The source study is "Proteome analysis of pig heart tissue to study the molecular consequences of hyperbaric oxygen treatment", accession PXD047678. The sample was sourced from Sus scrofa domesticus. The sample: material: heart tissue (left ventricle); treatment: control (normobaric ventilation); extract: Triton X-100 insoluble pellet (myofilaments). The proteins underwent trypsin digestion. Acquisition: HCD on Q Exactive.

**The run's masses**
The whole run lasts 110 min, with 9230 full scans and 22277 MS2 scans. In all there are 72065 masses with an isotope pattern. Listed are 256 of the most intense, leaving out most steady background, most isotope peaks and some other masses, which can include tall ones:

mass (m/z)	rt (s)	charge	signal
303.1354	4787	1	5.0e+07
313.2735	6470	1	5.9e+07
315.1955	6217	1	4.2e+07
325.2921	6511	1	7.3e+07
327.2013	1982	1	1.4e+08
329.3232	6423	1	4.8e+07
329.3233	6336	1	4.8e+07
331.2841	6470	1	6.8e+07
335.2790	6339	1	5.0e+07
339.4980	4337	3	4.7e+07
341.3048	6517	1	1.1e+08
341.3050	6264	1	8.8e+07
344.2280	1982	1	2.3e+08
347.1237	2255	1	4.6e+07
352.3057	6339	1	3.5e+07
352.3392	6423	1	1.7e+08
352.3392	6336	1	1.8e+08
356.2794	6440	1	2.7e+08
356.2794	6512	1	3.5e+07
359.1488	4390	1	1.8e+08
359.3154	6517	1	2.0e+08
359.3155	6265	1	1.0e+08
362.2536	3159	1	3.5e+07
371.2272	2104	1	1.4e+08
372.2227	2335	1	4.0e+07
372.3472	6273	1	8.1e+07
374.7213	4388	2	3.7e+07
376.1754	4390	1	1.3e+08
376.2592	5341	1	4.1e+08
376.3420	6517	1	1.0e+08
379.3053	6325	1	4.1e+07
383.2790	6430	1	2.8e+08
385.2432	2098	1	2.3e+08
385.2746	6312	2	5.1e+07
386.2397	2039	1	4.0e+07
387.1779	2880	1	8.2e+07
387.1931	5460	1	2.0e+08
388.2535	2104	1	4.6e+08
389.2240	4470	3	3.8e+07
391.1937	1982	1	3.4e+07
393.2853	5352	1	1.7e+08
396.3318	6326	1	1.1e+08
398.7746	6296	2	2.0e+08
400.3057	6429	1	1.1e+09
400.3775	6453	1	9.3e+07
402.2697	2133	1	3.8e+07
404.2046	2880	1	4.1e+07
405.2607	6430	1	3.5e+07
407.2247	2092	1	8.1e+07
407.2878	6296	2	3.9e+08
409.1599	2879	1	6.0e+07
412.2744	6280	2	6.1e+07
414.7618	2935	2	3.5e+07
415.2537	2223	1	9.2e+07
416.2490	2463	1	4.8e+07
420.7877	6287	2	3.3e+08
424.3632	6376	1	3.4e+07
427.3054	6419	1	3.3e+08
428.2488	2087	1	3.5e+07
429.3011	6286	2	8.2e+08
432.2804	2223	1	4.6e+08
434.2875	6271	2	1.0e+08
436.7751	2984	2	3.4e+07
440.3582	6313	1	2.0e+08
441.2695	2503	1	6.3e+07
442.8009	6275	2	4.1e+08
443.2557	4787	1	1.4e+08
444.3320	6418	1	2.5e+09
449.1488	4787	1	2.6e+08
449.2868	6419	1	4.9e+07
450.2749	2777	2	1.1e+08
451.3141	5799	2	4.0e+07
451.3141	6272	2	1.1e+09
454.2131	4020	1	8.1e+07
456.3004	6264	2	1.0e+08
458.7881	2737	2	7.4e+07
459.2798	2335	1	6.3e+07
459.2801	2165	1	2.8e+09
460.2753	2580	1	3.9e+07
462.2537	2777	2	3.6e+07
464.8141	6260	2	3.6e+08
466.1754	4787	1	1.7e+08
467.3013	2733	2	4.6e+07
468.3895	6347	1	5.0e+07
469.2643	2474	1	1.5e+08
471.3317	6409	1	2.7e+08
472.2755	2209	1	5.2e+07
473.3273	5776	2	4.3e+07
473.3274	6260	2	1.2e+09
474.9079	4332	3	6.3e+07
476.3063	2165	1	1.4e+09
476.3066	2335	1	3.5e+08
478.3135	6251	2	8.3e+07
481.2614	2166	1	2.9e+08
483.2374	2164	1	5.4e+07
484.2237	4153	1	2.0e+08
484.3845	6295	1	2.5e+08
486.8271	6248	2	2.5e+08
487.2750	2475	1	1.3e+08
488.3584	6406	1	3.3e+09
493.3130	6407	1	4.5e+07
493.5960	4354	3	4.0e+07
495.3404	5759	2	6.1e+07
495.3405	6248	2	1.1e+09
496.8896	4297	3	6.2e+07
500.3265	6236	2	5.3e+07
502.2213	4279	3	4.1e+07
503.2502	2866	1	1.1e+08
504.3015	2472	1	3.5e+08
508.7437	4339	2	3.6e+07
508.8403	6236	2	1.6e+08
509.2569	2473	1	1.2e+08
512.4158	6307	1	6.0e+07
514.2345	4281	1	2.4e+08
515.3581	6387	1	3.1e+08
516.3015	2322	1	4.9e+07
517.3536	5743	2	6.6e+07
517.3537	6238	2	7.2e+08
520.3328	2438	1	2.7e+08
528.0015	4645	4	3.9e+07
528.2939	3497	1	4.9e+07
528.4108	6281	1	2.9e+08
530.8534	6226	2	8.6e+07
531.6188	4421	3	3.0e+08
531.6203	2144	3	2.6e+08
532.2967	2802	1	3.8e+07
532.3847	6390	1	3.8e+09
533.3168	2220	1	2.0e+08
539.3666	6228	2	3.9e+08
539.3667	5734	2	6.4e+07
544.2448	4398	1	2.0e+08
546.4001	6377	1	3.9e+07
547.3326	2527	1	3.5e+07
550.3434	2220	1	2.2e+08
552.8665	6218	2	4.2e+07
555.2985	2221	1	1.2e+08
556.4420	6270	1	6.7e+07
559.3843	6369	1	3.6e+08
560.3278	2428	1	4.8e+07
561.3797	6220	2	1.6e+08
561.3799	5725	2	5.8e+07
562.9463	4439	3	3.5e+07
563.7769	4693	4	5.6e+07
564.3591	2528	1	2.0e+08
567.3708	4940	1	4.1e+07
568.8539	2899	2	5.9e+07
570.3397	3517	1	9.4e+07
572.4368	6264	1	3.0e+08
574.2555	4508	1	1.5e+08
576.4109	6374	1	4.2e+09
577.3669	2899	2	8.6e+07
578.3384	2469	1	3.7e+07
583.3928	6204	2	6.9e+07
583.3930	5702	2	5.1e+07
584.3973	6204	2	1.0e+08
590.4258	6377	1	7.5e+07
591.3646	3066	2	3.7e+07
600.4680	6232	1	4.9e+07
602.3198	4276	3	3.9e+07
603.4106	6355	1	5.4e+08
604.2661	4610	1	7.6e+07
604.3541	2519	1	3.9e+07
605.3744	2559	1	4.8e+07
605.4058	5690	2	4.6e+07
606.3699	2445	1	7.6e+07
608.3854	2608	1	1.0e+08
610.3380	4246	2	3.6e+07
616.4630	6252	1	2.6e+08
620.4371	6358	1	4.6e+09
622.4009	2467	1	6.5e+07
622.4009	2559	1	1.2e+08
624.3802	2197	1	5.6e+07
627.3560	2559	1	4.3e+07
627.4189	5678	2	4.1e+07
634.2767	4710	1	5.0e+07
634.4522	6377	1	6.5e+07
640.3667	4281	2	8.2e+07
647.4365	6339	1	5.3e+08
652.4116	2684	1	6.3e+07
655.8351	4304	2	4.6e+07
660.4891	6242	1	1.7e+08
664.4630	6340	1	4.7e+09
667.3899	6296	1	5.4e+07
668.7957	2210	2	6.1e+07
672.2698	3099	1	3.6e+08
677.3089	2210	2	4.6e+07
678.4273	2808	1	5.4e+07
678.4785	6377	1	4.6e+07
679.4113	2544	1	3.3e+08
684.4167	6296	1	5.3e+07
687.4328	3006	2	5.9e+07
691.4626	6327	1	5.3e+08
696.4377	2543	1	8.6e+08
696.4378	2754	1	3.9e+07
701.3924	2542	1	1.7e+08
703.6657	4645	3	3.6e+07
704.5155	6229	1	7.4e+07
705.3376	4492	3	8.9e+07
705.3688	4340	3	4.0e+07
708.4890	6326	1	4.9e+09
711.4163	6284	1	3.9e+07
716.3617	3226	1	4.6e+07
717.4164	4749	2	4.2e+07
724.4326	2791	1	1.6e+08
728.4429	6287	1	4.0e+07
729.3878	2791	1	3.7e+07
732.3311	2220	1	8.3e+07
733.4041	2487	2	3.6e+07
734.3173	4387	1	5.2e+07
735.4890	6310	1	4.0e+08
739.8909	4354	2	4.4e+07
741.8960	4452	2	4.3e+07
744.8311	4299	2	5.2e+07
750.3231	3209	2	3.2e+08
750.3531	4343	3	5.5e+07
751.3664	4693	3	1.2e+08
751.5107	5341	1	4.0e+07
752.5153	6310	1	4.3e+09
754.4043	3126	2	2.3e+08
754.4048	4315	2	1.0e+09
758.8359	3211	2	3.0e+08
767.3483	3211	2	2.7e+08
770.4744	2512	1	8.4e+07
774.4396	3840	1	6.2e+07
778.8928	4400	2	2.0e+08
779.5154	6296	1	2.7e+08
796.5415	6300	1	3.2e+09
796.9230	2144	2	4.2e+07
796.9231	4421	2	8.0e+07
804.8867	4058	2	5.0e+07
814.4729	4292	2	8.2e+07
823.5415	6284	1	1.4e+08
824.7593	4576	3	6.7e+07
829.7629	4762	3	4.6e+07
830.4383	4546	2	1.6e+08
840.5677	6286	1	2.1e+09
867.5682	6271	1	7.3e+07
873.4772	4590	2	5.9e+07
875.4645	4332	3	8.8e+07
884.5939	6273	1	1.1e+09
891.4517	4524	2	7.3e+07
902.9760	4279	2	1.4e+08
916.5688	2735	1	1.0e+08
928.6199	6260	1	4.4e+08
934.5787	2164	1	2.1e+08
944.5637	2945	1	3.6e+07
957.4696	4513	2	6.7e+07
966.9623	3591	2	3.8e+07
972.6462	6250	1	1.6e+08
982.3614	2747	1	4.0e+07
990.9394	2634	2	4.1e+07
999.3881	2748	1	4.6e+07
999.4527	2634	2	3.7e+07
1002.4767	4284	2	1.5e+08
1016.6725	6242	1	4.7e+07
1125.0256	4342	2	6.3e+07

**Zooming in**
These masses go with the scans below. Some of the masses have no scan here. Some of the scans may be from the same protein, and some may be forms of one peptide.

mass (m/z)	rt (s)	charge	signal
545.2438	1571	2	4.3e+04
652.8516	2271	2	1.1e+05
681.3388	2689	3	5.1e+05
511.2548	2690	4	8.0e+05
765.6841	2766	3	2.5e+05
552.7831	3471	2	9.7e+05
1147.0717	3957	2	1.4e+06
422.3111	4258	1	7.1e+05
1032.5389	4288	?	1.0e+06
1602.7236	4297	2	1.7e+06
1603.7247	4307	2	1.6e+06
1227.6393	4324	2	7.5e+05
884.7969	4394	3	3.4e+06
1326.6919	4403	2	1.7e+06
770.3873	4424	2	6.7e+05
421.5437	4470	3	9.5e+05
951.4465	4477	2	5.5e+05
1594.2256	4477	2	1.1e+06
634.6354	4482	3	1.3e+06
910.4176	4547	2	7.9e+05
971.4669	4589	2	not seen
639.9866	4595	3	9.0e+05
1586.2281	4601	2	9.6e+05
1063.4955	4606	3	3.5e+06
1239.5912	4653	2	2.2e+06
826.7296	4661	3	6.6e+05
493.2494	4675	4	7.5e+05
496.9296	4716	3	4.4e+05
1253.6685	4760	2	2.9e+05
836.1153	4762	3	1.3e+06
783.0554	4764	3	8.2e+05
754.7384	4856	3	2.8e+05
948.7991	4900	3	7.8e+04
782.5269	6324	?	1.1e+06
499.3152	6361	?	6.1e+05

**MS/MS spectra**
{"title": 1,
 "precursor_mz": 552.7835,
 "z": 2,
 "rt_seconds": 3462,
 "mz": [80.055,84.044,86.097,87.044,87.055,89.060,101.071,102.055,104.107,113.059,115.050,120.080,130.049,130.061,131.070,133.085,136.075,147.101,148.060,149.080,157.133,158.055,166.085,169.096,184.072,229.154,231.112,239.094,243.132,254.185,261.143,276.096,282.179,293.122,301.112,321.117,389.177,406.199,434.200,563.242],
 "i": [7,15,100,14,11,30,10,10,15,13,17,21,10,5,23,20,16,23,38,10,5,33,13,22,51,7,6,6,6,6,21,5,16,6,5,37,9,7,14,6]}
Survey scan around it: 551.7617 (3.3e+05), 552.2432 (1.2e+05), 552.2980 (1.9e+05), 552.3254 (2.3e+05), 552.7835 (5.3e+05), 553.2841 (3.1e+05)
Putative peptide: no reliable match

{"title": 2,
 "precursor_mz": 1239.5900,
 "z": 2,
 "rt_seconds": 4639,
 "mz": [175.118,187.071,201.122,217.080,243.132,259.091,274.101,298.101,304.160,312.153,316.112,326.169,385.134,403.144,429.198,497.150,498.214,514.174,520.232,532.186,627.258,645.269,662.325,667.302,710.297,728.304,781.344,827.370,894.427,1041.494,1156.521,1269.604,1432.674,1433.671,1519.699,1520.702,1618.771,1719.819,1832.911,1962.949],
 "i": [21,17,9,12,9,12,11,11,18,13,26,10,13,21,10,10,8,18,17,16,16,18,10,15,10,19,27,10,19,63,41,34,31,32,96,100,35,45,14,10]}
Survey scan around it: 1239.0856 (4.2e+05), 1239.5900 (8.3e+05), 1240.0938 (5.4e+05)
Putative peptide: ISEGEELTVSYIDFLNFSEER selected as M+1 (99%)
Protein: [histone H3]-lysine(4) N-trimethyltransferase (A0A4X1W4Q5)
Fragment matches: 175.118 (y1), 304.160 (y2), 520.232 (y4), 667.302 (y5), 781.344 (y6), 894.427 (y7), 1041.494 (y8), 1156.521 (y9), 1269.604 (y10), 1432.674 (y11), 1519.699 (y12), 1618.771 (y13), 1719.819 (y14), 1832.911 (y15), 201.122 (b2), 645.269 (b6), 312.153 (b3-H2O), 498.214 (b5-H2O), 627.258 (b6-H2O), 187.071 (internal EG), 217.080 (internal SE), 243.132 (internal EL), 259.091 (internal EE), 274.101 (internal SEG), 298.101 (internal EGE-H2O), 316.112 (internal EGE), 403.144 (internal SEGE), 429.198 (internal GEEL), 1433.671 (y11 isotope), 1520.702 (y12 isotope)

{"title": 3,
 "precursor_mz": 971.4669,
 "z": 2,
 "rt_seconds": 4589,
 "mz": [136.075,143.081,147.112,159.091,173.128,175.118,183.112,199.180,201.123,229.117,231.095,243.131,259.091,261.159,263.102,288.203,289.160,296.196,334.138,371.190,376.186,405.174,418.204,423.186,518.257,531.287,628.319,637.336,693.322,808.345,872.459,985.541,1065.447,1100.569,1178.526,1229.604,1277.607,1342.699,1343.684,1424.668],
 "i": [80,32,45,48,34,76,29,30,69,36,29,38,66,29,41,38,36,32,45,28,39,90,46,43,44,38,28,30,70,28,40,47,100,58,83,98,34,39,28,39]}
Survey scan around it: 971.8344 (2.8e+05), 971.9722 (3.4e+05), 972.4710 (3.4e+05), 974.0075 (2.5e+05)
Putative peptide: AAFDIFVLGAEDGC(cam)IS(fo)TK (60%); else AAFDIFVLGAEDGC(cam)IST(fo)K (30%)
Protein: Troponin C, slow skeletal and cardiac muscles (TNNC1, P63317)
Fragment matches (best match): 147.112 (y1), 693.322 (y6), 808.345 (y7), 1065.447 (y10), 1178.526 (y11), 1277.607 (y12), 1424.668 (y13), 143.081 (b2), 405.174 (b4), 518.257 (b5), 334.138 (internal AFD), 371.190 (internal LGAE), 376.186 (internal FDI)

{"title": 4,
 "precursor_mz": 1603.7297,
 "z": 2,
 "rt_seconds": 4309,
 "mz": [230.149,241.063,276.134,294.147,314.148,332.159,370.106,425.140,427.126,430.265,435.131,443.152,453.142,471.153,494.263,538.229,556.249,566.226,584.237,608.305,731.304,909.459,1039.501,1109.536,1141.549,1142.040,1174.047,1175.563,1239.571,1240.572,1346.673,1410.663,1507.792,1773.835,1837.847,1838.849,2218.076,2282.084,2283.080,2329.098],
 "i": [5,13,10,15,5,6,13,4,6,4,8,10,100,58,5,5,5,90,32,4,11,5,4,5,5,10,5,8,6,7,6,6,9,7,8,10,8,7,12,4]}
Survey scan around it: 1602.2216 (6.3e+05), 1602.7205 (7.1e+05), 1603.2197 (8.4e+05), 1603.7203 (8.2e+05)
Putative peptide: C(cam)PETLFQ(deam)PSFIGMESAGIHETTYNSIM(ox)K selected as M+1 (30%); else C(cam)PETLFQPSFIGMESAGIHETTYNSIM(ox)K selected as M+2 (25%)
Protein: Actin, alpha skeletal muscle (ACTA1, P68137), if the peptide is right
Fragment matches (best match): 294.147 (y2), 494.263 (y4), 608.305 (y5), 1239.571 (y10), 230.149 (y2-CH4SO), 276.134 (y2-H2O), 430.265 (y4-CH4SO), 909.459 (y8-CH4SO), 1175.563 (y10-CH4SO), 1240.572 (y10 isotope)

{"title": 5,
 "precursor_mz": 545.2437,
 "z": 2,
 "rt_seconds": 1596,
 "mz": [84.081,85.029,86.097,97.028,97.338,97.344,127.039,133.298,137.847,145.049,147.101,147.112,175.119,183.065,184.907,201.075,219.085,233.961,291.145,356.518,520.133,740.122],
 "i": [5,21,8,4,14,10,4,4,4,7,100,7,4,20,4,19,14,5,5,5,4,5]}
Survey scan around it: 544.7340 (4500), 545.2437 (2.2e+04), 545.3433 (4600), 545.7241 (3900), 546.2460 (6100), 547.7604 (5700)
Putative peptide: unknown

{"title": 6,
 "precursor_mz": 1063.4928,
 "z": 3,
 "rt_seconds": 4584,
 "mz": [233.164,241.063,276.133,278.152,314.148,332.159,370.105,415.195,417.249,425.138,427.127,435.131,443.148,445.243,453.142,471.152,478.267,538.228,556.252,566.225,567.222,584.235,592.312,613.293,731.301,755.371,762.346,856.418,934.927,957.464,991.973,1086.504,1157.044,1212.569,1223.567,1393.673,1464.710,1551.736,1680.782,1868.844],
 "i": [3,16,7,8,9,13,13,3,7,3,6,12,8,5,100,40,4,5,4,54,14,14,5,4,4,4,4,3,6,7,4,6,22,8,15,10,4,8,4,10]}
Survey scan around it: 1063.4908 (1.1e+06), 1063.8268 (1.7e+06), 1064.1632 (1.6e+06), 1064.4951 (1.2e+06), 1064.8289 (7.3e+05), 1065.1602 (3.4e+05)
Putative peptide: C(cam)PETLFQPSFIGMESAGIHETTYNSIMK (99%)
Protein: Actin, alpha skeletal muscle (ACTA1, P68137)
Fragment matches: 278.152 (y2), 478.267 (y4), 592.312 (y5), 755.371 (y6), 856.418 (y7), 957.464 (y8), 1086.504 (y9), 1223.567 (y10), 1393.673 (y12), 1464.710 (y13), 1551.736 (y14), 1680.782 (y15), 1868.844 (y17), 934.927 (y17^2), 1157.044 (y21^2), 1212.569 (y22-NH3^2), 314.148 (internal PSF-H2O), 332.159 (internal PSF), 445.243 (internal PSFI)

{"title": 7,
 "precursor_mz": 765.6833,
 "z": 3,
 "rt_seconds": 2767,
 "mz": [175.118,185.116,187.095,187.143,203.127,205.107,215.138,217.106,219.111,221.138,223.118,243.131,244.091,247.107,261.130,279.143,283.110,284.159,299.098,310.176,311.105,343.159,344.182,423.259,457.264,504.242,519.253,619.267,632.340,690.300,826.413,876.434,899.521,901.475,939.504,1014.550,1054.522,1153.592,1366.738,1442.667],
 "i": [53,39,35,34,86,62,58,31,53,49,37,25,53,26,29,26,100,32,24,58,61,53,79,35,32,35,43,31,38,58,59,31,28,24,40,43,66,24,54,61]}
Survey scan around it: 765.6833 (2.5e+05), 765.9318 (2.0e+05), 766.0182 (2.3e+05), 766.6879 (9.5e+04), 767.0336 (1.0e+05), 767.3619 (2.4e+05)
Putative peptide: M(ox)YSGGELVC(cam)EVDLGHLSAEGR (90%)
Protein: 15-oxoprostaglandin 13-reductase (PTGR3, A0A287A6F5)
Fragment matches: 175.118 (y1), 519.253 (y5), 632.340 (y6), 826.413 (y8), 939.504 (y9), 1054.522 (y10), 1153.592 (y11), 1442.667 (y13), 311.105 (b2), 247.107 (b2-CH4SO), 283.110 (a2), 244.091 (internal GGE)

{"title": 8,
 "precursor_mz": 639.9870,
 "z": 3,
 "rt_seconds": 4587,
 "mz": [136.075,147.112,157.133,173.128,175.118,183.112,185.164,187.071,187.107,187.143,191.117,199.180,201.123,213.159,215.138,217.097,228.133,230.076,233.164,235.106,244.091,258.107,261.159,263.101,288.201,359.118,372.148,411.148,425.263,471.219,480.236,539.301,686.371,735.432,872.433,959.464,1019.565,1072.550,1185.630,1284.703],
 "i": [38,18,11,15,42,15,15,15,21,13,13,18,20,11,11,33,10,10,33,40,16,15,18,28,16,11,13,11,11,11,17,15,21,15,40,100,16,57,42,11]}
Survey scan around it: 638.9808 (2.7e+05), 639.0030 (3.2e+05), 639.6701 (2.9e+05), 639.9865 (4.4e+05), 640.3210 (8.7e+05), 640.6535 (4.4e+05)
Putative peptide: FDGGEQVLLSGEFNHLR (99%)
Protein: 2,4-dienoyl-CoA reductase [(3E)-enoyl-CoA-producing], mitochondrial (DECR1, A0A4X1UDE2)
Fragment matches: 175.118 (y1), 288.201 (y2), 425.263 (y3), 539.301 (y4), 686.371 (y5), 872.433 (y7), 959.464 (y8), 480.236 (y8^2), 1072.550 (y9), 1185.630 (y10), 1284.703 (y11), 263.101 (b2), 235.106 (a2), 173.128 (internal LS-CO), 183.112 (internal LS-H2O), 185.164 (internal VL-CO), 187.071 (internal GE), 201.123 (internal LS), 213.159 (internal VL), 228.133 (internal QV), 230.076 (internal DGG), 244.091 (internal GGE), 258.107 (internal EQ), 359.118 (internal DGGE), 372.148 (internal GGEQ)

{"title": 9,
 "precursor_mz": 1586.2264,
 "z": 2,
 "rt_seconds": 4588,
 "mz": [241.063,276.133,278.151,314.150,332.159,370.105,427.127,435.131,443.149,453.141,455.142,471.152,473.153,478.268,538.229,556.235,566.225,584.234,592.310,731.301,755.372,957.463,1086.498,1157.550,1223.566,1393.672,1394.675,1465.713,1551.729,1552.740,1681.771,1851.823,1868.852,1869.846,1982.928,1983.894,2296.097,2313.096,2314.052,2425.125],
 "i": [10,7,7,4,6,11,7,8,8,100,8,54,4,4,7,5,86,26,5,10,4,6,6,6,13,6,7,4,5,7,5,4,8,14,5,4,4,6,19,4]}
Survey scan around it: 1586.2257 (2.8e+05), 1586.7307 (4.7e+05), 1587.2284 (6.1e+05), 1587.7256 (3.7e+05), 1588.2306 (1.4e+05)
Compared with scan 6, this peptide measures about 17.02 Da lighter. Recurring here: scan 6's y5, y6, y8, y9, y10, y12, y14 and y17.
Putative peptide: C(pyrocam)PETLFQPSFIGMESAGIHETTYNSIMK (75%)
Protein: Actin, alpha skeletal muscle (ACTA1, P68137), if the peptide is right
Fragment matches: 278.151 (y2), 478.268 (y4), 592.310 (y5), 755.372 (y6), 957.463 (y8), 1086.498 (y9), 1223.566 (y10), 1393.672 (y12), 1551.729 (y14), 1868.852 (y17), 2313.096 (y21), 241.063 (b2), 370.105 (b3), 471.152 (b4), 584.234 (b5), 731.301 (b6), 1851.823 (y17-NH3), 453.141 (b4-H2O), 566.225 (b5-H2O), 276.133 (internal FQ), 314.150 (internal PSF-H2O), 332.159 (internal PSF), 1394.675 (y12 isotope), 1552.740 (y14 isotope), 1869.846 (y17 isotope)

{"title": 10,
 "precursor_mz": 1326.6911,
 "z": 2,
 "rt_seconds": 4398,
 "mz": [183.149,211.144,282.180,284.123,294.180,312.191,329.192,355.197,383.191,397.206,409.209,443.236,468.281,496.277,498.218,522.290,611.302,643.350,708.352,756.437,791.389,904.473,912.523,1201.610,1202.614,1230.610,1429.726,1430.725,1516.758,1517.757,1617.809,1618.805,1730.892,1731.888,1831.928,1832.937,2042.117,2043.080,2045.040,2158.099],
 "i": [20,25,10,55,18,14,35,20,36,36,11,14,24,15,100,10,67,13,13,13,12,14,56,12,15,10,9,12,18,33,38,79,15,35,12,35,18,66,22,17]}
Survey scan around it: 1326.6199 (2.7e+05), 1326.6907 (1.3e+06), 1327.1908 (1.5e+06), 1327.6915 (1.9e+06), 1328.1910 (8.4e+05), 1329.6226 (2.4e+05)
Putative peptide: IPADVDPLTITSS(fo)LSSDGVLTVNGPR (80%)
Protein: Alpha-crystallin B chain (CRYAB, Q7M2W6), if the peptide is right
Fragment matches: 329.192 (y3), 443.236 (y4), 643.350 (y6), 756.437 (y7), 912.523 (y9), 1201.610 (y12), 1429.726 (y14), 1516.758 (y15), 1617.809 (y16), 1730.892 (y17), 1831.928 (y18), 211.144 (b2), 282.180 (b3), 397.206 (b4), 496.277 (b5), 611.302 (b6), 708.352 (b7), 904.473 (b9-H2O), 183.149 (a2), 468.281 (a5), 284.123 (internal PAD), 294.180 (internal PLT-H2O), 312.191 (internal PLT), 383.191 (internal PADV), 498.218 (internal PADVD), 1202.614 (y12 isotope), 1430.725 (y14 isotope), 1517.757 (y15 isotope)

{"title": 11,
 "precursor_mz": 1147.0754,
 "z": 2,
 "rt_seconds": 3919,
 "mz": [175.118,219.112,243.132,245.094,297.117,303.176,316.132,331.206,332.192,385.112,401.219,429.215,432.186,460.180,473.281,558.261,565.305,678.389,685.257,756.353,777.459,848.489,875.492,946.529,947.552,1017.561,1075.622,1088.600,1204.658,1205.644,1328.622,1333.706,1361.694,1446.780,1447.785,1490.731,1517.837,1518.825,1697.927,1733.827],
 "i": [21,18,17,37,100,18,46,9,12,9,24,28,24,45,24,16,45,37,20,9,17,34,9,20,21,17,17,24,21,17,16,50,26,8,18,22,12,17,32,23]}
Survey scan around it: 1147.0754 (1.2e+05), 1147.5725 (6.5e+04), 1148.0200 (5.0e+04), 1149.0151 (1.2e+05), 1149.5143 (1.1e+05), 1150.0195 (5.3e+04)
Putative peptide: AFLEVNEEGSEAAASTTIGIAGR (90%)
Protein: Antithrombin-III (A0A8D1U2U1)
Fragment matches: 175.118 (y1), 303.176 (y3), 473.281 (y5), 875.492 (y9), 946.529 (y10), 1017.561 (y11), 1088.600 (y12), 1361.694 (y15), 1490.731 (y16), 1733.827 (y18), 219.112 (b2), 332.192 (b3)
Probably mixed in: QGQYAPMAIEEQVAVIYAGVR, 2+, precursor 1147.09. Ions: 331.206 (y3), 565.305 (y5), 678.389 (y6), 777.459 (y7), 848.489 (y8), 1075.622 (y10), 1204.658 (y11), 1333.706 (y12), 1446.780 (y13)

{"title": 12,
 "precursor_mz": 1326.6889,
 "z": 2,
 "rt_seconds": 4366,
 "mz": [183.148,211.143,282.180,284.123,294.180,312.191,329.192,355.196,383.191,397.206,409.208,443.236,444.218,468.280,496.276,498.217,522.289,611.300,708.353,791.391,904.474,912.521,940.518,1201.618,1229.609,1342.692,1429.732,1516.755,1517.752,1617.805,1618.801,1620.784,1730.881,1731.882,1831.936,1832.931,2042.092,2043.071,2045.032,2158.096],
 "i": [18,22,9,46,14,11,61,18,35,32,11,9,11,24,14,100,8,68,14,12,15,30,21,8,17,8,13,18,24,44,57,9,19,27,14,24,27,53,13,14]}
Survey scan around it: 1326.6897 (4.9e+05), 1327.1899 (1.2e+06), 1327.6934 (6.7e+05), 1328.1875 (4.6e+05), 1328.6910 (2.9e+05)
Putative peptide: IPADVDPLTITSSLS(fo)SDGVLTVNGPR (35%); else IPADVDPLTITSSLSS(fo)DGVLTVNGPR (35%); else IPADVDPLTITSSLSSDGVLT(fo)VNGPR (20%)
Protein: Alpha-crystallin B chain (CRYAB, Q7M2W6)
Fragment matches (best match): 329.192 (y3), 443.236 (y4), 912.521 (y9), 1229.609 (y12), 1342.692 (y13), 1429.732 (y14), 1516.755 (y15), 1617.805 (y16), 1730.881 (y17), 1831.936 (y18), 211.143 (b2), 282.180 (b3), 397.206 (b4), 496.276 (b5), 611.300 (b6), 708.353 (b7), 904.474 (b9-H2O), 183.148 (a2), 468.280 (a5), 284.123 (internal PAD), 294.180 (internal PLT-H2O), 312.191 (internal PLT), 383.191 (internal PADV), 498.217 (internal PADVD), 1517.752 (y15 isotope), 1618.801 (y16 isotope), 1731.882 (y17 isotope), 1832.931 (y18 isotope)

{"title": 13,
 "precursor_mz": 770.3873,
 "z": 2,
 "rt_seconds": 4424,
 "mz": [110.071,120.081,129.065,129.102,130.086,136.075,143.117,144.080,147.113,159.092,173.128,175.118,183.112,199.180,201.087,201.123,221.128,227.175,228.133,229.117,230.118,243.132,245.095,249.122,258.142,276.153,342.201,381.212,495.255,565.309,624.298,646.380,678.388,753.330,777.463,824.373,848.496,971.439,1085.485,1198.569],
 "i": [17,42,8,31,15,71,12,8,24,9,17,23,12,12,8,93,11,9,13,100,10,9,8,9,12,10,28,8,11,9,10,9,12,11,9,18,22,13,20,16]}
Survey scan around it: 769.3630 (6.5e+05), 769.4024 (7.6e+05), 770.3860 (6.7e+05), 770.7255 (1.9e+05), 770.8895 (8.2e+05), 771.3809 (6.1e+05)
Putative peptide: DLILNFAEENSFK (99%)
Protein: 6-phosphofructo-2-kinase/fructose-2,6-bisphosphatase 2 (PFKFB2, A0A8D2BN36)
Fragment matches: 147.113 (y1), 381.212 (y3), 495.255 (y4), 624.298 (y5), 753.330 (y6), 824.373 (y7), 971.439 (y8), 1085.485 (y9), 1198.569 (y10), 229.117 (b2), 342.201 (b3), 129.102 (y1-H2O), 130.086 (y1-NH3), 201.123 (a2), 199.180 (internal LI-CO), 201.087 (internal AE), 227.175 (internal LI), 228.133 (internal LN), 120.081 (imm(F))

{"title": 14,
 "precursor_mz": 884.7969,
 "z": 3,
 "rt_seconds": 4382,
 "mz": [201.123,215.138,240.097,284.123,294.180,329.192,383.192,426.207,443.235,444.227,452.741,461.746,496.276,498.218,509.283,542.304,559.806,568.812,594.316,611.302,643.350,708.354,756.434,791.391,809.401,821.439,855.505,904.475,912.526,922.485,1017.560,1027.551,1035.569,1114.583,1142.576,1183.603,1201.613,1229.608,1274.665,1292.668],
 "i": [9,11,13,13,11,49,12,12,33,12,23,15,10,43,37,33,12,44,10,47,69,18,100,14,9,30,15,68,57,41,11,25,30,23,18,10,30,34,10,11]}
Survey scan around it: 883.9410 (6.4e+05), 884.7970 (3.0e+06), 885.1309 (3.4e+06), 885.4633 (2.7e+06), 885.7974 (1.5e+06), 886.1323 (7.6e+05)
Putative peptide: IPADVDPLTITSS(fo)LSSDGVLTVNGPR (25%); else IPADVDPLTITS(fo)SLSSDGVLTVNGPR (25%); else IPADVDPLTITSSLS(fo)SDGVLTVNGPR (15%); else IPADVDPLTITSSLSS(fo)DGVLTVNGPR (15%)
Protein: Alpha-crystallin B chain (CRYAB, Q7M2W6), if the peptide is right
Fragment matches (best match): 329.192 (y3), 443.235 (y4), 542.304 (y5), 643.350 (y6), 756.434 (y7), 855.505 (y8), 912.526 (y9), 1027.551 (y10), 1114.583 (y11), 1201.613 (y12), 809.401 (y16^2), 496.276 (b5), 611.302 (b6), 708.354 (b7), 821.439 (b8), 922.485 (b9), 1035.569 (b10), 426.207 (y4-NH3), 1183.603 (y12-H2O), 904.475 (b9-H2O), 1017.560 (b10-H2O), 201.123 (internal LS), 215.138 (internal LT), 284.123 (internal PAD), 383.192 (internal PADV), 498.218 (internal PADVD)

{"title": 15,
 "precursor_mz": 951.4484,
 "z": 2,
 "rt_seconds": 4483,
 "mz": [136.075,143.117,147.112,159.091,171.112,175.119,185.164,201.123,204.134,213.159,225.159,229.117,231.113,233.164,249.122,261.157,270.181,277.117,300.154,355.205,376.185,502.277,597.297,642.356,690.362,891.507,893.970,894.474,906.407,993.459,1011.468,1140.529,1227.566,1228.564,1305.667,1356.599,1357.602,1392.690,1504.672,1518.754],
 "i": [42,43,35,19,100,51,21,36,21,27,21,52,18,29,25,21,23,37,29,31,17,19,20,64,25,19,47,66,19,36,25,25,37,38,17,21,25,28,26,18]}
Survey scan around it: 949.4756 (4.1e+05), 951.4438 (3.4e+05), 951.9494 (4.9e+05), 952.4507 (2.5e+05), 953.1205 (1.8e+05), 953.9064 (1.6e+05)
Putative peptide: VAVEFESFSTDSTFHAK (99%)
Protein: Caspase-3 (CASP3, Q95ND5)
Fragment matches: 147.112 (y1), 355.205 (y3), 502.277 (y4), 690.362 (y6), 993.459 (y9), 1140.529 (y10), 1227.566 (y11), 1356.599 (y12), 171.112 (b2), 270.181 (b3), 201.123 (y2-NH3), 143.117 (a2), 300.154 (internal AVE), 376.185 (internal VEF), 1228.564 (y11 isotope), 1357.602 (y12 isotope)

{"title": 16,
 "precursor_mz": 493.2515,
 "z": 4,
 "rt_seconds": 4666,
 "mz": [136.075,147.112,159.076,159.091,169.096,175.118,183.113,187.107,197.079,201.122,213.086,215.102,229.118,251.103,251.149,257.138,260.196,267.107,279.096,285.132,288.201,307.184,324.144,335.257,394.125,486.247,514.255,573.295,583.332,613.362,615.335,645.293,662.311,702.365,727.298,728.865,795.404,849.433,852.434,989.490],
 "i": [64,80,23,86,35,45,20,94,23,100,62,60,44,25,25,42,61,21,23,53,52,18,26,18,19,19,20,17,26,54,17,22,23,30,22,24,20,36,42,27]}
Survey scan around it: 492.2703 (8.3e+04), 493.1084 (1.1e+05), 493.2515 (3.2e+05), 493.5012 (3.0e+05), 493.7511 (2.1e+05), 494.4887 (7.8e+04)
Putative peptide: VDIDAPDVGVHGPDWHLK (99%)
Protein: AHNAK nucleoprotein (AHNAK, A0ABB5UP96)
Fragment matches: 147.112 (y1), 260.196 (y2), 583.332 (y4), 795.404 (y6), 852.434 (y7), 989.490 (y8), 573.295 (y10^2), 728.865 (y13^2), 486.247 (y13^3), 215.102 (b2), 187.107 (a2), 159.091 (imm(W))

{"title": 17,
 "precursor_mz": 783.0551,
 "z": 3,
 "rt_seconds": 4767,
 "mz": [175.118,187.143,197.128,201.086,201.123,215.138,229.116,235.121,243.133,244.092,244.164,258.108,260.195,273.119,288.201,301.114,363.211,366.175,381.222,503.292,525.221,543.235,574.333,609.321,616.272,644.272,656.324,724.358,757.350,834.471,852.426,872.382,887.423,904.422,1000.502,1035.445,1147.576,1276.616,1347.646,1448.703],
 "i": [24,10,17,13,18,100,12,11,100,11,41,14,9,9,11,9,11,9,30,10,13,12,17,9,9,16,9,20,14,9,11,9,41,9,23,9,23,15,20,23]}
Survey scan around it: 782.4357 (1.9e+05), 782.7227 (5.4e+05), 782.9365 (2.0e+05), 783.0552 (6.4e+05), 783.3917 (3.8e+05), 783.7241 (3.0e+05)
Putative peptide: IEIGDGAELTAEFLYDEVHPK selected as M+1 (90%)
Fragment matches: 244.164 (y2), 381.222 (y3), 724.358 (y6), 887.423 (y7), 1000.502 (y8), 1147.576 (y9), 1276.616 (y10), 1347.646 (y11), 1448.703 (y12), 243.133 (b2), 656.324 (b7), 363.211 (y3-H2O), 215.138 (a2), 201.086 (internal AE), 201.123 (internal EV-CO), 229.116 (internal EV), 244.092 (internal DGA), 258.108 (internal GAE), 301.114 (internal GDGA), 366.175 (internal EVH)

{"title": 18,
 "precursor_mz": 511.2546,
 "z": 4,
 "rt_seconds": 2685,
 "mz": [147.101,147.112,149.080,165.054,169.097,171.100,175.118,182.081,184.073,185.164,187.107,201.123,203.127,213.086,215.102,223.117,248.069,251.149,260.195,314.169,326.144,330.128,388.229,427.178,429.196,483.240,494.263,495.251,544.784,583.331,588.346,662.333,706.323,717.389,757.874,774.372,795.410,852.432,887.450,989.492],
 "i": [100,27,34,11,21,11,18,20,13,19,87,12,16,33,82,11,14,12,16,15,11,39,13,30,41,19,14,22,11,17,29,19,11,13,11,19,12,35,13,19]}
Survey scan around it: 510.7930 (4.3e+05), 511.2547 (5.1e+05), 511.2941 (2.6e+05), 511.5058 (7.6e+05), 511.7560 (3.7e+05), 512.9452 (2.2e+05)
Putative peptide: VDVDVPDVDVHGPDWHLK (99%)
Protein: AHNAK nucleoprotein (AHNAK, A0ABB5UP96)
Fragment matches: 147.112 (y1), 260.195 (y2), 583.331 (y4), 795.410 (y6), 852.432 (y7), 989.492 (y8), 495.251 (y8^2), 544.784 (y9^2), 757.874 (y13^2), 215.102 (b2), 314.169 (b3), 429.196 (b4), 187.107 (a2), 213.086 (internal PD), 251.149 (internal HL), 330.128 (internal DVD), 427.178 (internal DVPD)

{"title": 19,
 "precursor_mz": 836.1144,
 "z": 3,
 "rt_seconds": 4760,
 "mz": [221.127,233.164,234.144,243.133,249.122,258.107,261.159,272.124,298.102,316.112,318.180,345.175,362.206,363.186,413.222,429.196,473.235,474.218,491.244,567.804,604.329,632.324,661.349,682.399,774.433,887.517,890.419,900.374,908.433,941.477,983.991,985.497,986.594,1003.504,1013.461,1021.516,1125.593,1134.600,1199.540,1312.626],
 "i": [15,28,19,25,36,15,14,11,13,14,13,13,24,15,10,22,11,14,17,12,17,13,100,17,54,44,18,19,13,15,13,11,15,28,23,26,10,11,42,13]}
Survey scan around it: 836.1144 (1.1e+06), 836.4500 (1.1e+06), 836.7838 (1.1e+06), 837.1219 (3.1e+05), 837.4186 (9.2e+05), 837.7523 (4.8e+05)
Putative peptide: FLGATTDTTILEADAVLLGLQESK (99%)
Protein: Mitochondrial ribosomal protein S28 (MRPS28, A0A8D1PXT0)
Fragment matches: 234.144 (y2), 363.186 (y3), 491.244 (y4), 604.329 (y5), 661.349 (y6), 774.433 (y7), 887.517 (y8), 986.594 (y9), 261.159 (b2), 318.180 (b3), 908.433 (b9), 1021.516 (b10), 1134.600 (b11), 345.175 (y3-H2O), 473.235 (y4-H2O), 474.218 (y4-NH3), 890.419 (b9-H2O), 1003.504 (b10-H2O), 233.164 (a2), 243.133 (internal LE), 258.107 (internal QE), 298.102 (internal EAD-H2O), 316.112 (internal EAD), 429.196 (internal LEAD)

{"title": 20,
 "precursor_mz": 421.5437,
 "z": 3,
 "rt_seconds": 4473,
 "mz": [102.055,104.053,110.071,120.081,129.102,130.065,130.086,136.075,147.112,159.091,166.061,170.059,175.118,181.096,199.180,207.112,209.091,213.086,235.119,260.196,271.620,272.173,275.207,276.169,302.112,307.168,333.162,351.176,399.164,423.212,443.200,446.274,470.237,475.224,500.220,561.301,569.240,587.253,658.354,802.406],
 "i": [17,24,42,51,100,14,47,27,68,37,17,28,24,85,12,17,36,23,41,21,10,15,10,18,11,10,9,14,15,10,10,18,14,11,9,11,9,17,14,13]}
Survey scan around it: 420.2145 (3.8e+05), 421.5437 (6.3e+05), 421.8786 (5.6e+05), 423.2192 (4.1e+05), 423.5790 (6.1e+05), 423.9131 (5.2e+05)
Putative peptide: EPPHGSPDWLK (99%)
Protein: NADH dehydrogenase [ubiquinone] 1 subunit C1, mitochondrial (A0A8D0MDB5)
Fragment matches: 147.112 (y1), 260.196 (y2), 446.274 (y3), 561.301 (y4), 658.354 (y5), 802.406 (y7), 470.237 (y8^2), 129.102 (y1-H2O), 130.086 (y1-NH3), 209.091 (b2-H2O), 443.200 (b4-H2O), 500.220 (b5-H2O), 587.253 (b6-H2O), 102.055 (a1), 399.164 (internal PDW), 110.071 (imm(H)), 159.091 (imm(W))

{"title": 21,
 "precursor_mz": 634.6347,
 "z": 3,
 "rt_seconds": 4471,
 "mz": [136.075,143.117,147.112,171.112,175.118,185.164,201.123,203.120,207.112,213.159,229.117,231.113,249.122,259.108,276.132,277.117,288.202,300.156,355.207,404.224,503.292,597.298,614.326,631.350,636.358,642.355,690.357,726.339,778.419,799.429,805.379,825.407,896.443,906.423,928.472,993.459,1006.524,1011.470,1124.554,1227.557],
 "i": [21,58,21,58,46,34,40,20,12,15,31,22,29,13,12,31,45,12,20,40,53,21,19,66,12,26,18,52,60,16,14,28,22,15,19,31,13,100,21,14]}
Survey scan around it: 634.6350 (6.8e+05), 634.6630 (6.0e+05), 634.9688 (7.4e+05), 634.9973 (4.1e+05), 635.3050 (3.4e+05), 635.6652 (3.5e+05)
Same neutral mass as scan 15, at another charge and at about the same time. Shared peaks include scan 15's b2, y1, y3, y6, y9 and y11.
Putative peptide: VAVEFESFSTDSTFHAK (99%)
Protein: Caspase-3 (CASP3, Q95ND5)
Fragment matches: 147.112 (y1), 355.207 (y3), 690.357 (y6), 805.379 (y7), 906.423 (y8), 993.459 (y9), 1227.557 (y11), 171.112 (b2), 201.123 (y2-NH3), 143.117 (a2), 300.156 (internal AVE)

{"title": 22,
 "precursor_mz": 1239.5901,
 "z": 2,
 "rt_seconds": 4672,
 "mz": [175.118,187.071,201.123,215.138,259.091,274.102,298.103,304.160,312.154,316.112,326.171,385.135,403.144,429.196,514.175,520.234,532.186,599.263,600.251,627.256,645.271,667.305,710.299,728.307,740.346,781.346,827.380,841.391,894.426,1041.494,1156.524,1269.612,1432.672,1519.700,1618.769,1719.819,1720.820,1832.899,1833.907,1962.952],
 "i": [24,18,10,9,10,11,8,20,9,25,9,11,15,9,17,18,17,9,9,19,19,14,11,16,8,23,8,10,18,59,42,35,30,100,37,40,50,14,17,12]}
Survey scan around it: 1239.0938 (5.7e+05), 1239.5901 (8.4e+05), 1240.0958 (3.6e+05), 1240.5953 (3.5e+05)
Putative peptide: ISEGEELTVSYIDFLNFSEER selected as M+1 (99%)
Protein: [histone H3]-lysine(4) N-trimethyltransferase (A0A4X1W4Q5)
Fragment matches: 175.118 (y1), 304.160 (y2), 520.234 (y4), 667.305 (y5), 781.346 (y6), 894.426 (y7), 1041.494 (y8), 1156.524 (y9), 1269.612 (y10), 1432.672 (y11), 1519.700 (y12), 1618.769 (y13), 1719.819 (y14), 1832.899 (y15), 201.123 (b2), 645.271 (b6), 312.154 (b3-H2O), 627.256 (b6-H2O), 740.346 (b7-H2O), 841.391 (b8-H2O), 187.071 (internal EG), 215.138 (internal LT), 259.091 (internal EE), 274.102 (internal SEG), 298.103 (internal EGE-H2O), 316.112 (internal EGE), 403.144 (internal SEGE), 429.196 (internal GEEL), 1720.820 (y14 isotope), 1833.907 (y15 isotope)

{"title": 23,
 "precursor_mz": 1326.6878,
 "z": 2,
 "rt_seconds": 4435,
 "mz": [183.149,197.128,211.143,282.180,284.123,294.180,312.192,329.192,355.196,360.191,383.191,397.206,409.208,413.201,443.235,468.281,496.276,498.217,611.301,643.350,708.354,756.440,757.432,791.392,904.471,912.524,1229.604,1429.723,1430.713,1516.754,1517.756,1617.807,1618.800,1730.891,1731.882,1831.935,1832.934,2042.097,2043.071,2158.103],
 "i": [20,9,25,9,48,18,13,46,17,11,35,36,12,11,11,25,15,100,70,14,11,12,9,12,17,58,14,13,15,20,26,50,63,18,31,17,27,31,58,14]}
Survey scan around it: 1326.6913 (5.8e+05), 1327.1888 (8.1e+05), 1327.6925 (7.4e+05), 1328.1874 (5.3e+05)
Putative peptide: IPADVDPLTITSSLS(fo)SDGVLTVNGPR (45%); else IPADVDPLTITSSLSS(fo)DGVLTVNGPR (45%)
Protein: Alpha-crystallin B chain (CRYAB, Q7M2W6)
Fragment matches (best match): 329.192 (y3), 443.235 (y4), 643.350 (y6), 756.440 (y7), 912.524 (y9), 1229.604 (y12), 1429.723 (y14), 1516.754 (y15), 1617.807 (y16), 1730.891 (y17), 1831.935 (y18), 211.143 (b2), 282.180 (b3), 397.206 (b4), 496.276 (b5), 611.301 (b6), 708.354 (b7), 904.471 (b9-H2O), 183.149 (a2), 468.281 (a5), 284.123 (internal PAD), 294.180 (internal PLT-H2O), 312.192 (internal PLT), 383.191 (internal PADV), 498.217 (internal PADVD), 1517.756 (y15 isotope), 1618.800 (y16 isotope), 1731.882 (y17 isotope), 1832.934 (y18 isotope)

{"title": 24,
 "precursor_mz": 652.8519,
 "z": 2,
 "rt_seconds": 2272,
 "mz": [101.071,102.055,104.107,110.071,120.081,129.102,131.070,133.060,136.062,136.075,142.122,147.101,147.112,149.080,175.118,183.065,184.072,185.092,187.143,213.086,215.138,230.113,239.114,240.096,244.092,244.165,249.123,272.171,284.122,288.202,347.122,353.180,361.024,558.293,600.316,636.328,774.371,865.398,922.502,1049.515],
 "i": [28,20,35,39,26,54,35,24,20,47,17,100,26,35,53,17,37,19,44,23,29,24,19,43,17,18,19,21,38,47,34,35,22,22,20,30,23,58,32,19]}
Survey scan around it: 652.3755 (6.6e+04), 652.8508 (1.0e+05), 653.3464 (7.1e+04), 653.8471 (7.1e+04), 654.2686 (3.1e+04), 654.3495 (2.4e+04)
Putative peptide: DPAVSALHIEPR (90%)
Protein: Glutathione S-transferase omega-1 (GSTO1, Q9N1F5)
Fragment matches: 175.118 (y1), 272.171 (y2), 922.502 (y8), 213.086 (b2), 284.122 (b3), 636.328 (b7-H2O), 185.092 (a2), 102.055 (imm(E)), 110.071 (imm(H))

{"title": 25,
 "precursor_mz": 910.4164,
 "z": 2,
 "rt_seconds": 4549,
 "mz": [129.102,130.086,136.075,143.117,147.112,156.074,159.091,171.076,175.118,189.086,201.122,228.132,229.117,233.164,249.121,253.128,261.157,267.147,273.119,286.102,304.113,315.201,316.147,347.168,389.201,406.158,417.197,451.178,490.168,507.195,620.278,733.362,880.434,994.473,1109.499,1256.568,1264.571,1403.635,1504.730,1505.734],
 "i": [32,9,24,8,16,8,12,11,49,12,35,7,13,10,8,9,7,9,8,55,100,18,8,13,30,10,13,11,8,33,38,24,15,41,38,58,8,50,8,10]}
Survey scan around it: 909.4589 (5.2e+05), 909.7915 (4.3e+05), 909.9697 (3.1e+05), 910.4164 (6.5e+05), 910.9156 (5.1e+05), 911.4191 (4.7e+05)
Putative peptide: TSDIFFDNFIIC(cam)GDR (99%)
Protein: Calnexin (CANX, A0A8D1CNX4)
Fragment matches: 175.118 (y1), 347.168 (y3), 507.195 (y4), 620.278 (y5), 733.362 (y6), 880.434 (y7), 994.473 (y8), 1109.499 (y9), 1256.568 (y10), 1403.635 (y11), 189.086 (b2), 304.113 (b3), 417.197 (b4), 273.119 (y2-NH3), 490.168 (y4-NH3), 171.076 (b2-H2O), 286.102 (b3-H2O), 389.201 (a4), 201.122 (internal DI-CO), 229.117 (internal DI), 233.164 (internal IF-CO), 261.157 (internal IF), 316.147 (internal SDI)

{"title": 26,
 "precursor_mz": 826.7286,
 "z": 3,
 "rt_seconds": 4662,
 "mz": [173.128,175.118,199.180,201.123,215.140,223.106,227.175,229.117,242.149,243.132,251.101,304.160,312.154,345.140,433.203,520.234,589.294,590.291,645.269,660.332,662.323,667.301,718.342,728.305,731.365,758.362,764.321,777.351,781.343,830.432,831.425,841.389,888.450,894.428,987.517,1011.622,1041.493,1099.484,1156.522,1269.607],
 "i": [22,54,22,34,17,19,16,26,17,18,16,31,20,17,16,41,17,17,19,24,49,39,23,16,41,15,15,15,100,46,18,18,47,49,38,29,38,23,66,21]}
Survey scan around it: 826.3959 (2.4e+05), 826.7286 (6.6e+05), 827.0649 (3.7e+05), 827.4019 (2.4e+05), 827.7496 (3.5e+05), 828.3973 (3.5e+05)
Putative peptide: ISEGEELTVSYIDFLNFSEER selected as M+1 (99%)
Protein: [histone H3]-lysine(4) N-trimethyltransferase (A0A4X1W4Q5)
Fragment matches: 175.118 (y1), 304.160 (y2), 433.203 (y3), 520.234 (y4), 667.301 (y5), 781.343 (y6), 894.428 (y7), 1041.493 (y8), 1156.522 (y9), 1269.607 (y10), 201.123 (b2), 645.269 (b6), 764.321 (y6-NH3), 312.154 (b3-H2O), 841.389 (b8-H2O), 173.128 (a2), 215.140 (internal LT), 223.106 (internal SY-CO), 229.117 (internal ID), 243.132 (internal EL), 251.101 (internal SY)

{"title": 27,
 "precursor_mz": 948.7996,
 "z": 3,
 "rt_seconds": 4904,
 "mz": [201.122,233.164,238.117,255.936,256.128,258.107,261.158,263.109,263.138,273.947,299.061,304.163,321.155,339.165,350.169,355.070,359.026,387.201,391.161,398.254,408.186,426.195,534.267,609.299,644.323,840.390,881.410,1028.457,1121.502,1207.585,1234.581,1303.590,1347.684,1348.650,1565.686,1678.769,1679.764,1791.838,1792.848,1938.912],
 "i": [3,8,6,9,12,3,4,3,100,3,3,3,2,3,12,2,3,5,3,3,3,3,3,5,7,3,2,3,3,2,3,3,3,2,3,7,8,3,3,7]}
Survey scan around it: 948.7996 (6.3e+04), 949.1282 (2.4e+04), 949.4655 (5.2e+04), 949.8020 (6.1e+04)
Putative peptide: LFDQFFGEHLLESDLFPASTSLSPF (90%)
Protein: Alpha-crystallin B chain (CRYAB, Q7M2W6)
Fragment matches: 263.138 (y2), 350.169 (y3), 261.158 (b2), 1121.502 (b9), 1234.581 (b10), 1678.769 (b14), 1791.838 (b15), 1938.912 (b16), 233.164 (a2), 201.122 (internal SL), 238.117 (internal PAS-H2O), 256.128 (internal PAS), 391.161 (internal FDQ), 1679.764 (b14 isotope), 1792.848 (b15 isotope)

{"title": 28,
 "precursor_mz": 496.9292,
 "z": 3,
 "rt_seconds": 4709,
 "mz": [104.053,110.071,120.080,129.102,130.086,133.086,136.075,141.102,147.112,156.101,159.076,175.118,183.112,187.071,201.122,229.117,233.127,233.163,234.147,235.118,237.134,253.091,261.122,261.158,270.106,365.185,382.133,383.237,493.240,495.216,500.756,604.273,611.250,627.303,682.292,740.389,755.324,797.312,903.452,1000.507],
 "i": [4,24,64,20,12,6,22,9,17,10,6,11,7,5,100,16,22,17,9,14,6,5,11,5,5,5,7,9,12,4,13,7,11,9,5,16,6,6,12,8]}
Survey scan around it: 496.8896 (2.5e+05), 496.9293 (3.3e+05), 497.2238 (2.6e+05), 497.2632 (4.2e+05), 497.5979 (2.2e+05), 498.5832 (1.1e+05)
Putative peptide: DILFPYIEDHVK (99%)
Protein: Enolase-phosphatase 1 (A0A8D0RS86)
Fragment matches: 147.112 (y1), 383.237 (y3), 627.303 (y5), 740.389 (y6), 903.452 (y7), 1000.507 (y8), 500.756 (y8^2), 229.117 (b2), 129.102 (y1-H2O), 130.086 (y1-NH3), 201.122 (a2), 233.127 (internal PY-CO), 233.163 (internal LF-CO), 237.134 (internal HV), 253.091 (internal DH), 261.122 (internal PY), 261.158 (internal LF), 382.133 (internal EDH), 495.216 (internal IEDH), 110.071 (imm(H)), 120.080 (imm(F)), 136.075 (imm(Y))
Probably mixed in: HPGDFGADAQGAMSK, 3+, precursor 496.89. Ions: 235.118 (b2), 365.185 (y3), 493.240 (y5), 611.250 (b6), 682.292 (b7), 797.312 (b8)

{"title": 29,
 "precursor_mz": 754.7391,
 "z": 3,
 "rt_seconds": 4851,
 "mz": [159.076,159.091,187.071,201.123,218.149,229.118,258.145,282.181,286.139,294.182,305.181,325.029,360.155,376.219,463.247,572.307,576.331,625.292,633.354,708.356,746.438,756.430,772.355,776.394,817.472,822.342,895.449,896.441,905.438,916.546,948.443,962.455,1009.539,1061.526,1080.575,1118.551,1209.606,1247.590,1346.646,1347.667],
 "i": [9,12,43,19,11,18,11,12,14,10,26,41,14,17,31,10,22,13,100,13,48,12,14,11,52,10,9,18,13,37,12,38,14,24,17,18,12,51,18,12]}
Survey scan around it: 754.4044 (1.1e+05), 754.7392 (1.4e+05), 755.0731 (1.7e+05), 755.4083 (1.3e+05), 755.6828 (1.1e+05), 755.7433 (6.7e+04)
Putative peptide: IPFDVGFEGVGEVVALGLSASAK (98%)
Protein: 15-oxoprostaglandin 13-reductase (PTGR3, A0A287A6F5)
Fragment matches: 218.149 (y2), 305.181 (y3), 376.219 (y4), 463.247 (y5), 576.331 (y6), 633.354 (y7), 746.438 (y8), 817.472 (y9), 916.546 (y10), 572.307 (b5), 776.394 (b7), 905.438 (b8), 962.455 (b9), 1061.526 (b10), 1118.551 (b11), 1247.590 (b12), 1346.646 (b13), 201.123 (y2-NH3), 159.076 (internal SA), 187.071 (internal EG), 229.118 (internal EV), 258.145 (internal GLS), 286.139 (internal EGV), 360.155 (internal PFD)

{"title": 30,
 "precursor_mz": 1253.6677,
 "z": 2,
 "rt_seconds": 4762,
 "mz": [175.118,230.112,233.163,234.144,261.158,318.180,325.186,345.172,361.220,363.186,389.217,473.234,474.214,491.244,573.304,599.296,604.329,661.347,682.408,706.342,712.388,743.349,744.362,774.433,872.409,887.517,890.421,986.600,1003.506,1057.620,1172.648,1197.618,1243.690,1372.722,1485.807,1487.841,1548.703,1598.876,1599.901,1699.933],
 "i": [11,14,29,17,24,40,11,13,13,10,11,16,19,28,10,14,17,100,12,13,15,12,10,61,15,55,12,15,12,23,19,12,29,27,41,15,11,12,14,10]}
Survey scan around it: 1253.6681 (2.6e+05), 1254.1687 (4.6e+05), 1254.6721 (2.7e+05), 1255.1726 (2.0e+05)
Same neutral mass as scan 19, in a different charge state and at about the same time. The peaks in common include scan 19's b3, y2, y3, y4, y5, y6, y7 and y8.
Putative peptide: FLGATTDTTILEADAVLLGLQESK (99%)
Protein: Mitochondrial ribosomal protein S28 (MRPS28, A0A8D1PXT0)
Fragment matches: 234.144 (y2), 363.186 (y3), 491.244 (y4), 604.329 (y5), 661.347 (y6), 774.433 (y7), 887.517 (y8), 1057.620 (y10), 1172.648 (y11), 1243.690 (y12), 1372.722 (y13), 1485.807 (y14), 1699.933 (y16), 261.158 (b2), 318.180 (b3), 389.217 (b4), 706.342 (b7), 345.172 (y3-H2O), 473.234 (y4-H2O), 474.214 (y4-NH3), 573.304 (b6-H2O), 890.421 (b9-H2O), 1003.506 (b10-H2O), 233.163 (a2), 361.220 (a4), 230.112 (internal GAT)

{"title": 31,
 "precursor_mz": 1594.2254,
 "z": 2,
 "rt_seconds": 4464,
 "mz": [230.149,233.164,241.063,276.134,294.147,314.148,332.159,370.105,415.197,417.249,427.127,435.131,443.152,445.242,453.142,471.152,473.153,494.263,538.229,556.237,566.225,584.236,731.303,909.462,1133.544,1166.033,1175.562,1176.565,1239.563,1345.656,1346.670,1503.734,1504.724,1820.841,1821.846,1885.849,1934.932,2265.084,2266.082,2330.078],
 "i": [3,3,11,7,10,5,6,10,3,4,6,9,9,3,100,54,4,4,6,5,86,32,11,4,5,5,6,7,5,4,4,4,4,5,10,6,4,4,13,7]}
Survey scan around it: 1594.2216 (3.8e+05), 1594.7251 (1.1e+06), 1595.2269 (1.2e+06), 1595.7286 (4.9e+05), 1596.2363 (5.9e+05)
Putative peptide: C(pyrocam)PETLFQPSFIGMESAGIHETTYNSIM(ox)K (40%)
Protein: Actin, alpha skeletal muscle (ACTA1, P68137), if the peptide is right
Fragment matches: 294.147 (y2), 494.263 (y4), 1239.563 (y10), 241.063 (b2), 370.105 (b3), 471.152 (b4), 584.236 (b5), 731.303 (b6), 230.149 (y2-CH4SO), 909.462 (y8-CH4SO), 1175.562 (y10-CH4SO), 1503.734 (y14-CH4SO), 1820.841 (y17-CH4SO), 2265.084 (y21-CH4SO), 453.142 (b4-H2O), 566.225 (b5-H2O), 556.237 (a5), 276.134 (internal FQ), 314.148 (internal PSF-H2O), 332.159 (internal PSF), 445.242 (internal PSFI), 1176.565 (y10-CH4SO isotope), 1504.724 (y14-CH4SO isotope), 1821.846 (y17-CH4SO isotope)

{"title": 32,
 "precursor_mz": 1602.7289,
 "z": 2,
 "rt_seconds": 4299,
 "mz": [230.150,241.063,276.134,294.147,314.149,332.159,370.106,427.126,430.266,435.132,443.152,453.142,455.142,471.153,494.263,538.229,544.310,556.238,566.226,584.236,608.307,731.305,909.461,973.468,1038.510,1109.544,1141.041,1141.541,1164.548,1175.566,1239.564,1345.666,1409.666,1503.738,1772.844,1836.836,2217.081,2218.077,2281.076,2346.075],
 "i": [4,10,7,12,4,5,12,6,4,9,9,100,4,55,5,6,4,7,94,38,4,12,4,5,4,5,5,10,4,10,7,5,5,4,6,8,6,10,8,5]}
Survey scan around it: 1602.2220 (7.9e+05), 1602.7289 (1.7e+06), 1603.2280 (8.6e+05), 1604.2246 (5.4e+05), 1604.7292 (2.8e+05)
Relative to scan 6, this peptide measures about 15.99 Da heavier. Shifted by that mass: scan 6's y2 to 294.147, y4 to 494.263, y5 to 608.307, y8 to 973.468, y10 to 1239.564.
Putative peptide: C(cam)PETLFQPSFIGMESAGIHETTYNSIM(ox)K (60%)
Protein: Actin, alpha skeletal muscle (ACTA1, P68137), if the peptide is right
Fragment matches: 294.147 (y2), 494.263 (y4), 608.307 (y5), 973.468 (y8), 1239.564 (y10), 1409.666 (y12), 230.150 (y2-CH4SO), 430.266 (y4-CH4SO), 544.310 (y5-CH4SO), 909.461 (y8-CH4SO), 1038.510 (y9-CH4SO), 1175.566 (y10-CH4SO), 1345.666 (y12-CH4SO), 1503.738 (y14-CH4SO)

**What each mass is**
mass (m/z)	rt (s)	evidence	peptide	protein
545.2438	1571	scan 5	not assigned	-
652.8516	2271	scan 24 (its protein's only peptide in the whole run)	DPAVSALHIEPR	GSTO1 (rests on one peptide)
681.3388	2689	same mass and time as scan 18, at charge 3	VDVDVPDVDVHGPDWHLK	AHNAK
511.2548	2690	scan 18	VDVDVPDVDVHGPDWHLK	AHNAK
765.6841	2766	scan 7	M(ox)YSGGELVC(cam)EVDLGHLSAEGR	PTGR3
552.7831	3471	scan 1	not assigned	-
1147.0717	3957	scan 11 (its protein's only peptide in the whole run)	AFLEVNEEGSEAAASTTIGIAGR	Antithrombin-III (A0A8D1U2U1) (rests on one peptide)
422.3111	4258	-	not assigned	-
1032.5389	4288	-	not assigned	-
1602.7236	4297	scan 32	C(cam)PETLFQPSFIGMESAGIHETTYNSIM(ox)K (uncertain)	ACTA1, if the peptide is right
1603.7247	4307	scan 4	C(cam)PETLFQ(deam)PSFIGMESAGIHETTYNSIM(ox)K selected as M+1 (only a guess)	ACTA1, if the peptide is right
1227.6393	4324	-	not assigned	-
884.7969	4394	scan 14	IPADVDPLTITSS(fo)LSSDGVLTVNGPR (only a guess)	CRYAB, if the peptide is right
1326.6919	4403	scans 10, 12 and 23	IPADVDPLTITSS(fo)LSSDGVLTVNGPR (uncertain)	CRYAB, if the peptide is right
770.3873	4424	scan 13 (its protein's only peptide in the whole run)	DLILNFAEENSFK	PFKFB2 (rests on one peptide)
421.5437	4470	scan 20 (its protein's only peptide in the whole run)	EPPHGSPDWLK	NADH dehydrogenase [ubiquinone] 1 subunit C1, mitochondrial (A0A8D0MDB5) (rests on one peptide)
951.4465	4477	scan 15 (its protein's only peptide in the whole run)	VAVEFESFSTDSTFHAK	CASP3 (rests on one peptide)
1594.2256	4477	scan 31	C(pyrocam)PETLFQPSFIGMESAGIHETTYNSIM(ox)K (only a guess)	ACTA1, if the peptide is right
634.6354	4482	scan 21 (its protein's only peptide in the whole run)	VAVEFESFSTDSTFHAK	CASP3 (rests on one peptide)
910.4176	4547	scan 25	TSDIFFDNFIIC(cam)GDR	CANX
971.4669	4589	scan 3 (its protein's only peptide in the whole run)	AAFDIFVLGAEDGC(cam)IS(fo)TK (site uncertain)	TNNC1 (rests on one peptide)
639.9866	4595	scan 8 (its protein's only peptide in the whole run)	FDGGEQVLLSGEFNHLR	DECR1 (rests on one peptide)
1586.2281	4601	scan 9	C(pyrocam)PETLFQPSFIGMESAGIHETTYNSIMK (uncertain)	ACTA1, if the peptide is right
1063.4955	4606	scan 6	C(cam)PETLFQPSFIGMESAGIHETTYNSIMK	ACTA1
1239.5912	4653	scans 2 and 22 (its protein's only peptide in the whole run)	ISEGEELTVSYIDFLNFSEER selected as M+1	[histone H3]-lysine(4) N-trimethyltransferase (A0A4X1W4Q5) (rests on one peptide)
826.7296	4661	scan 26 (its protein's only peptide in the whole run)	ISEGEELTVSYIDFLNFSEER selected as M+1	[histone H3]-lysine(4) N-trimethyltransferase (A0A4X1W4Q5) (rests on one peptide)
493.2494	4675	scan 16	VDIDAPDVGVHGPDWHLK	AHNAK
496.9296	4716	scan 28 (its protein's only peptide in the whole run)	DILFPYIEDHVK	Enolase-phosphatase 1 (A0A8D0RS86) (rests on one peptide)
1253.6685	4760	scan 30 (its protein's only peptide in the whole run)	FLGATTDTTILEADAVLLGLQESK	MRPS28 (rests on one peptide)
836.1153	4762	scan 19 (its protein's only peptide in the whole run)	FLGATTDTTILEADAVLLGLQESK	MRPS28 (rests on one peptide)
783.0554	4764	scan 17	IEIGDGAELTAEFLYDEVHPK selected as M+1	-
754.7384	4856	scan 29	IPFDVGFEGVGEVVALGLSASAK	PTGR3
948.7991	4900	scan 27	LFDQFFGEHLLESDLFPASTSLSPF	CRYAB
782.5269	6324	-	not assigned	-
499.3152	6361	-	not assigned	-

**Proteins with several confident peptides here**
- Scans 7 and 29: 2 peptides of 15-oxoprostaglandin 13-reductase (PTGR3, A0A287A6F5). These scans cover residues 92-114 and 322-342 of its 377 residues.
- Scans 12, 23 and 27: 2 peptides of Alpha-crystallin B chain (CRYAB, Q7M2W6). These scans cover residues 23-47 and 124-149 of its 175 residues. Scans 10 and 14 may belong here too.
- Scans 16 and 18: 2 peptides of AHNAK nucleoprotein (AHNAK, A0ABB5UP96). These scans cover residues 731-748 and 858-875 of its 6127 residues.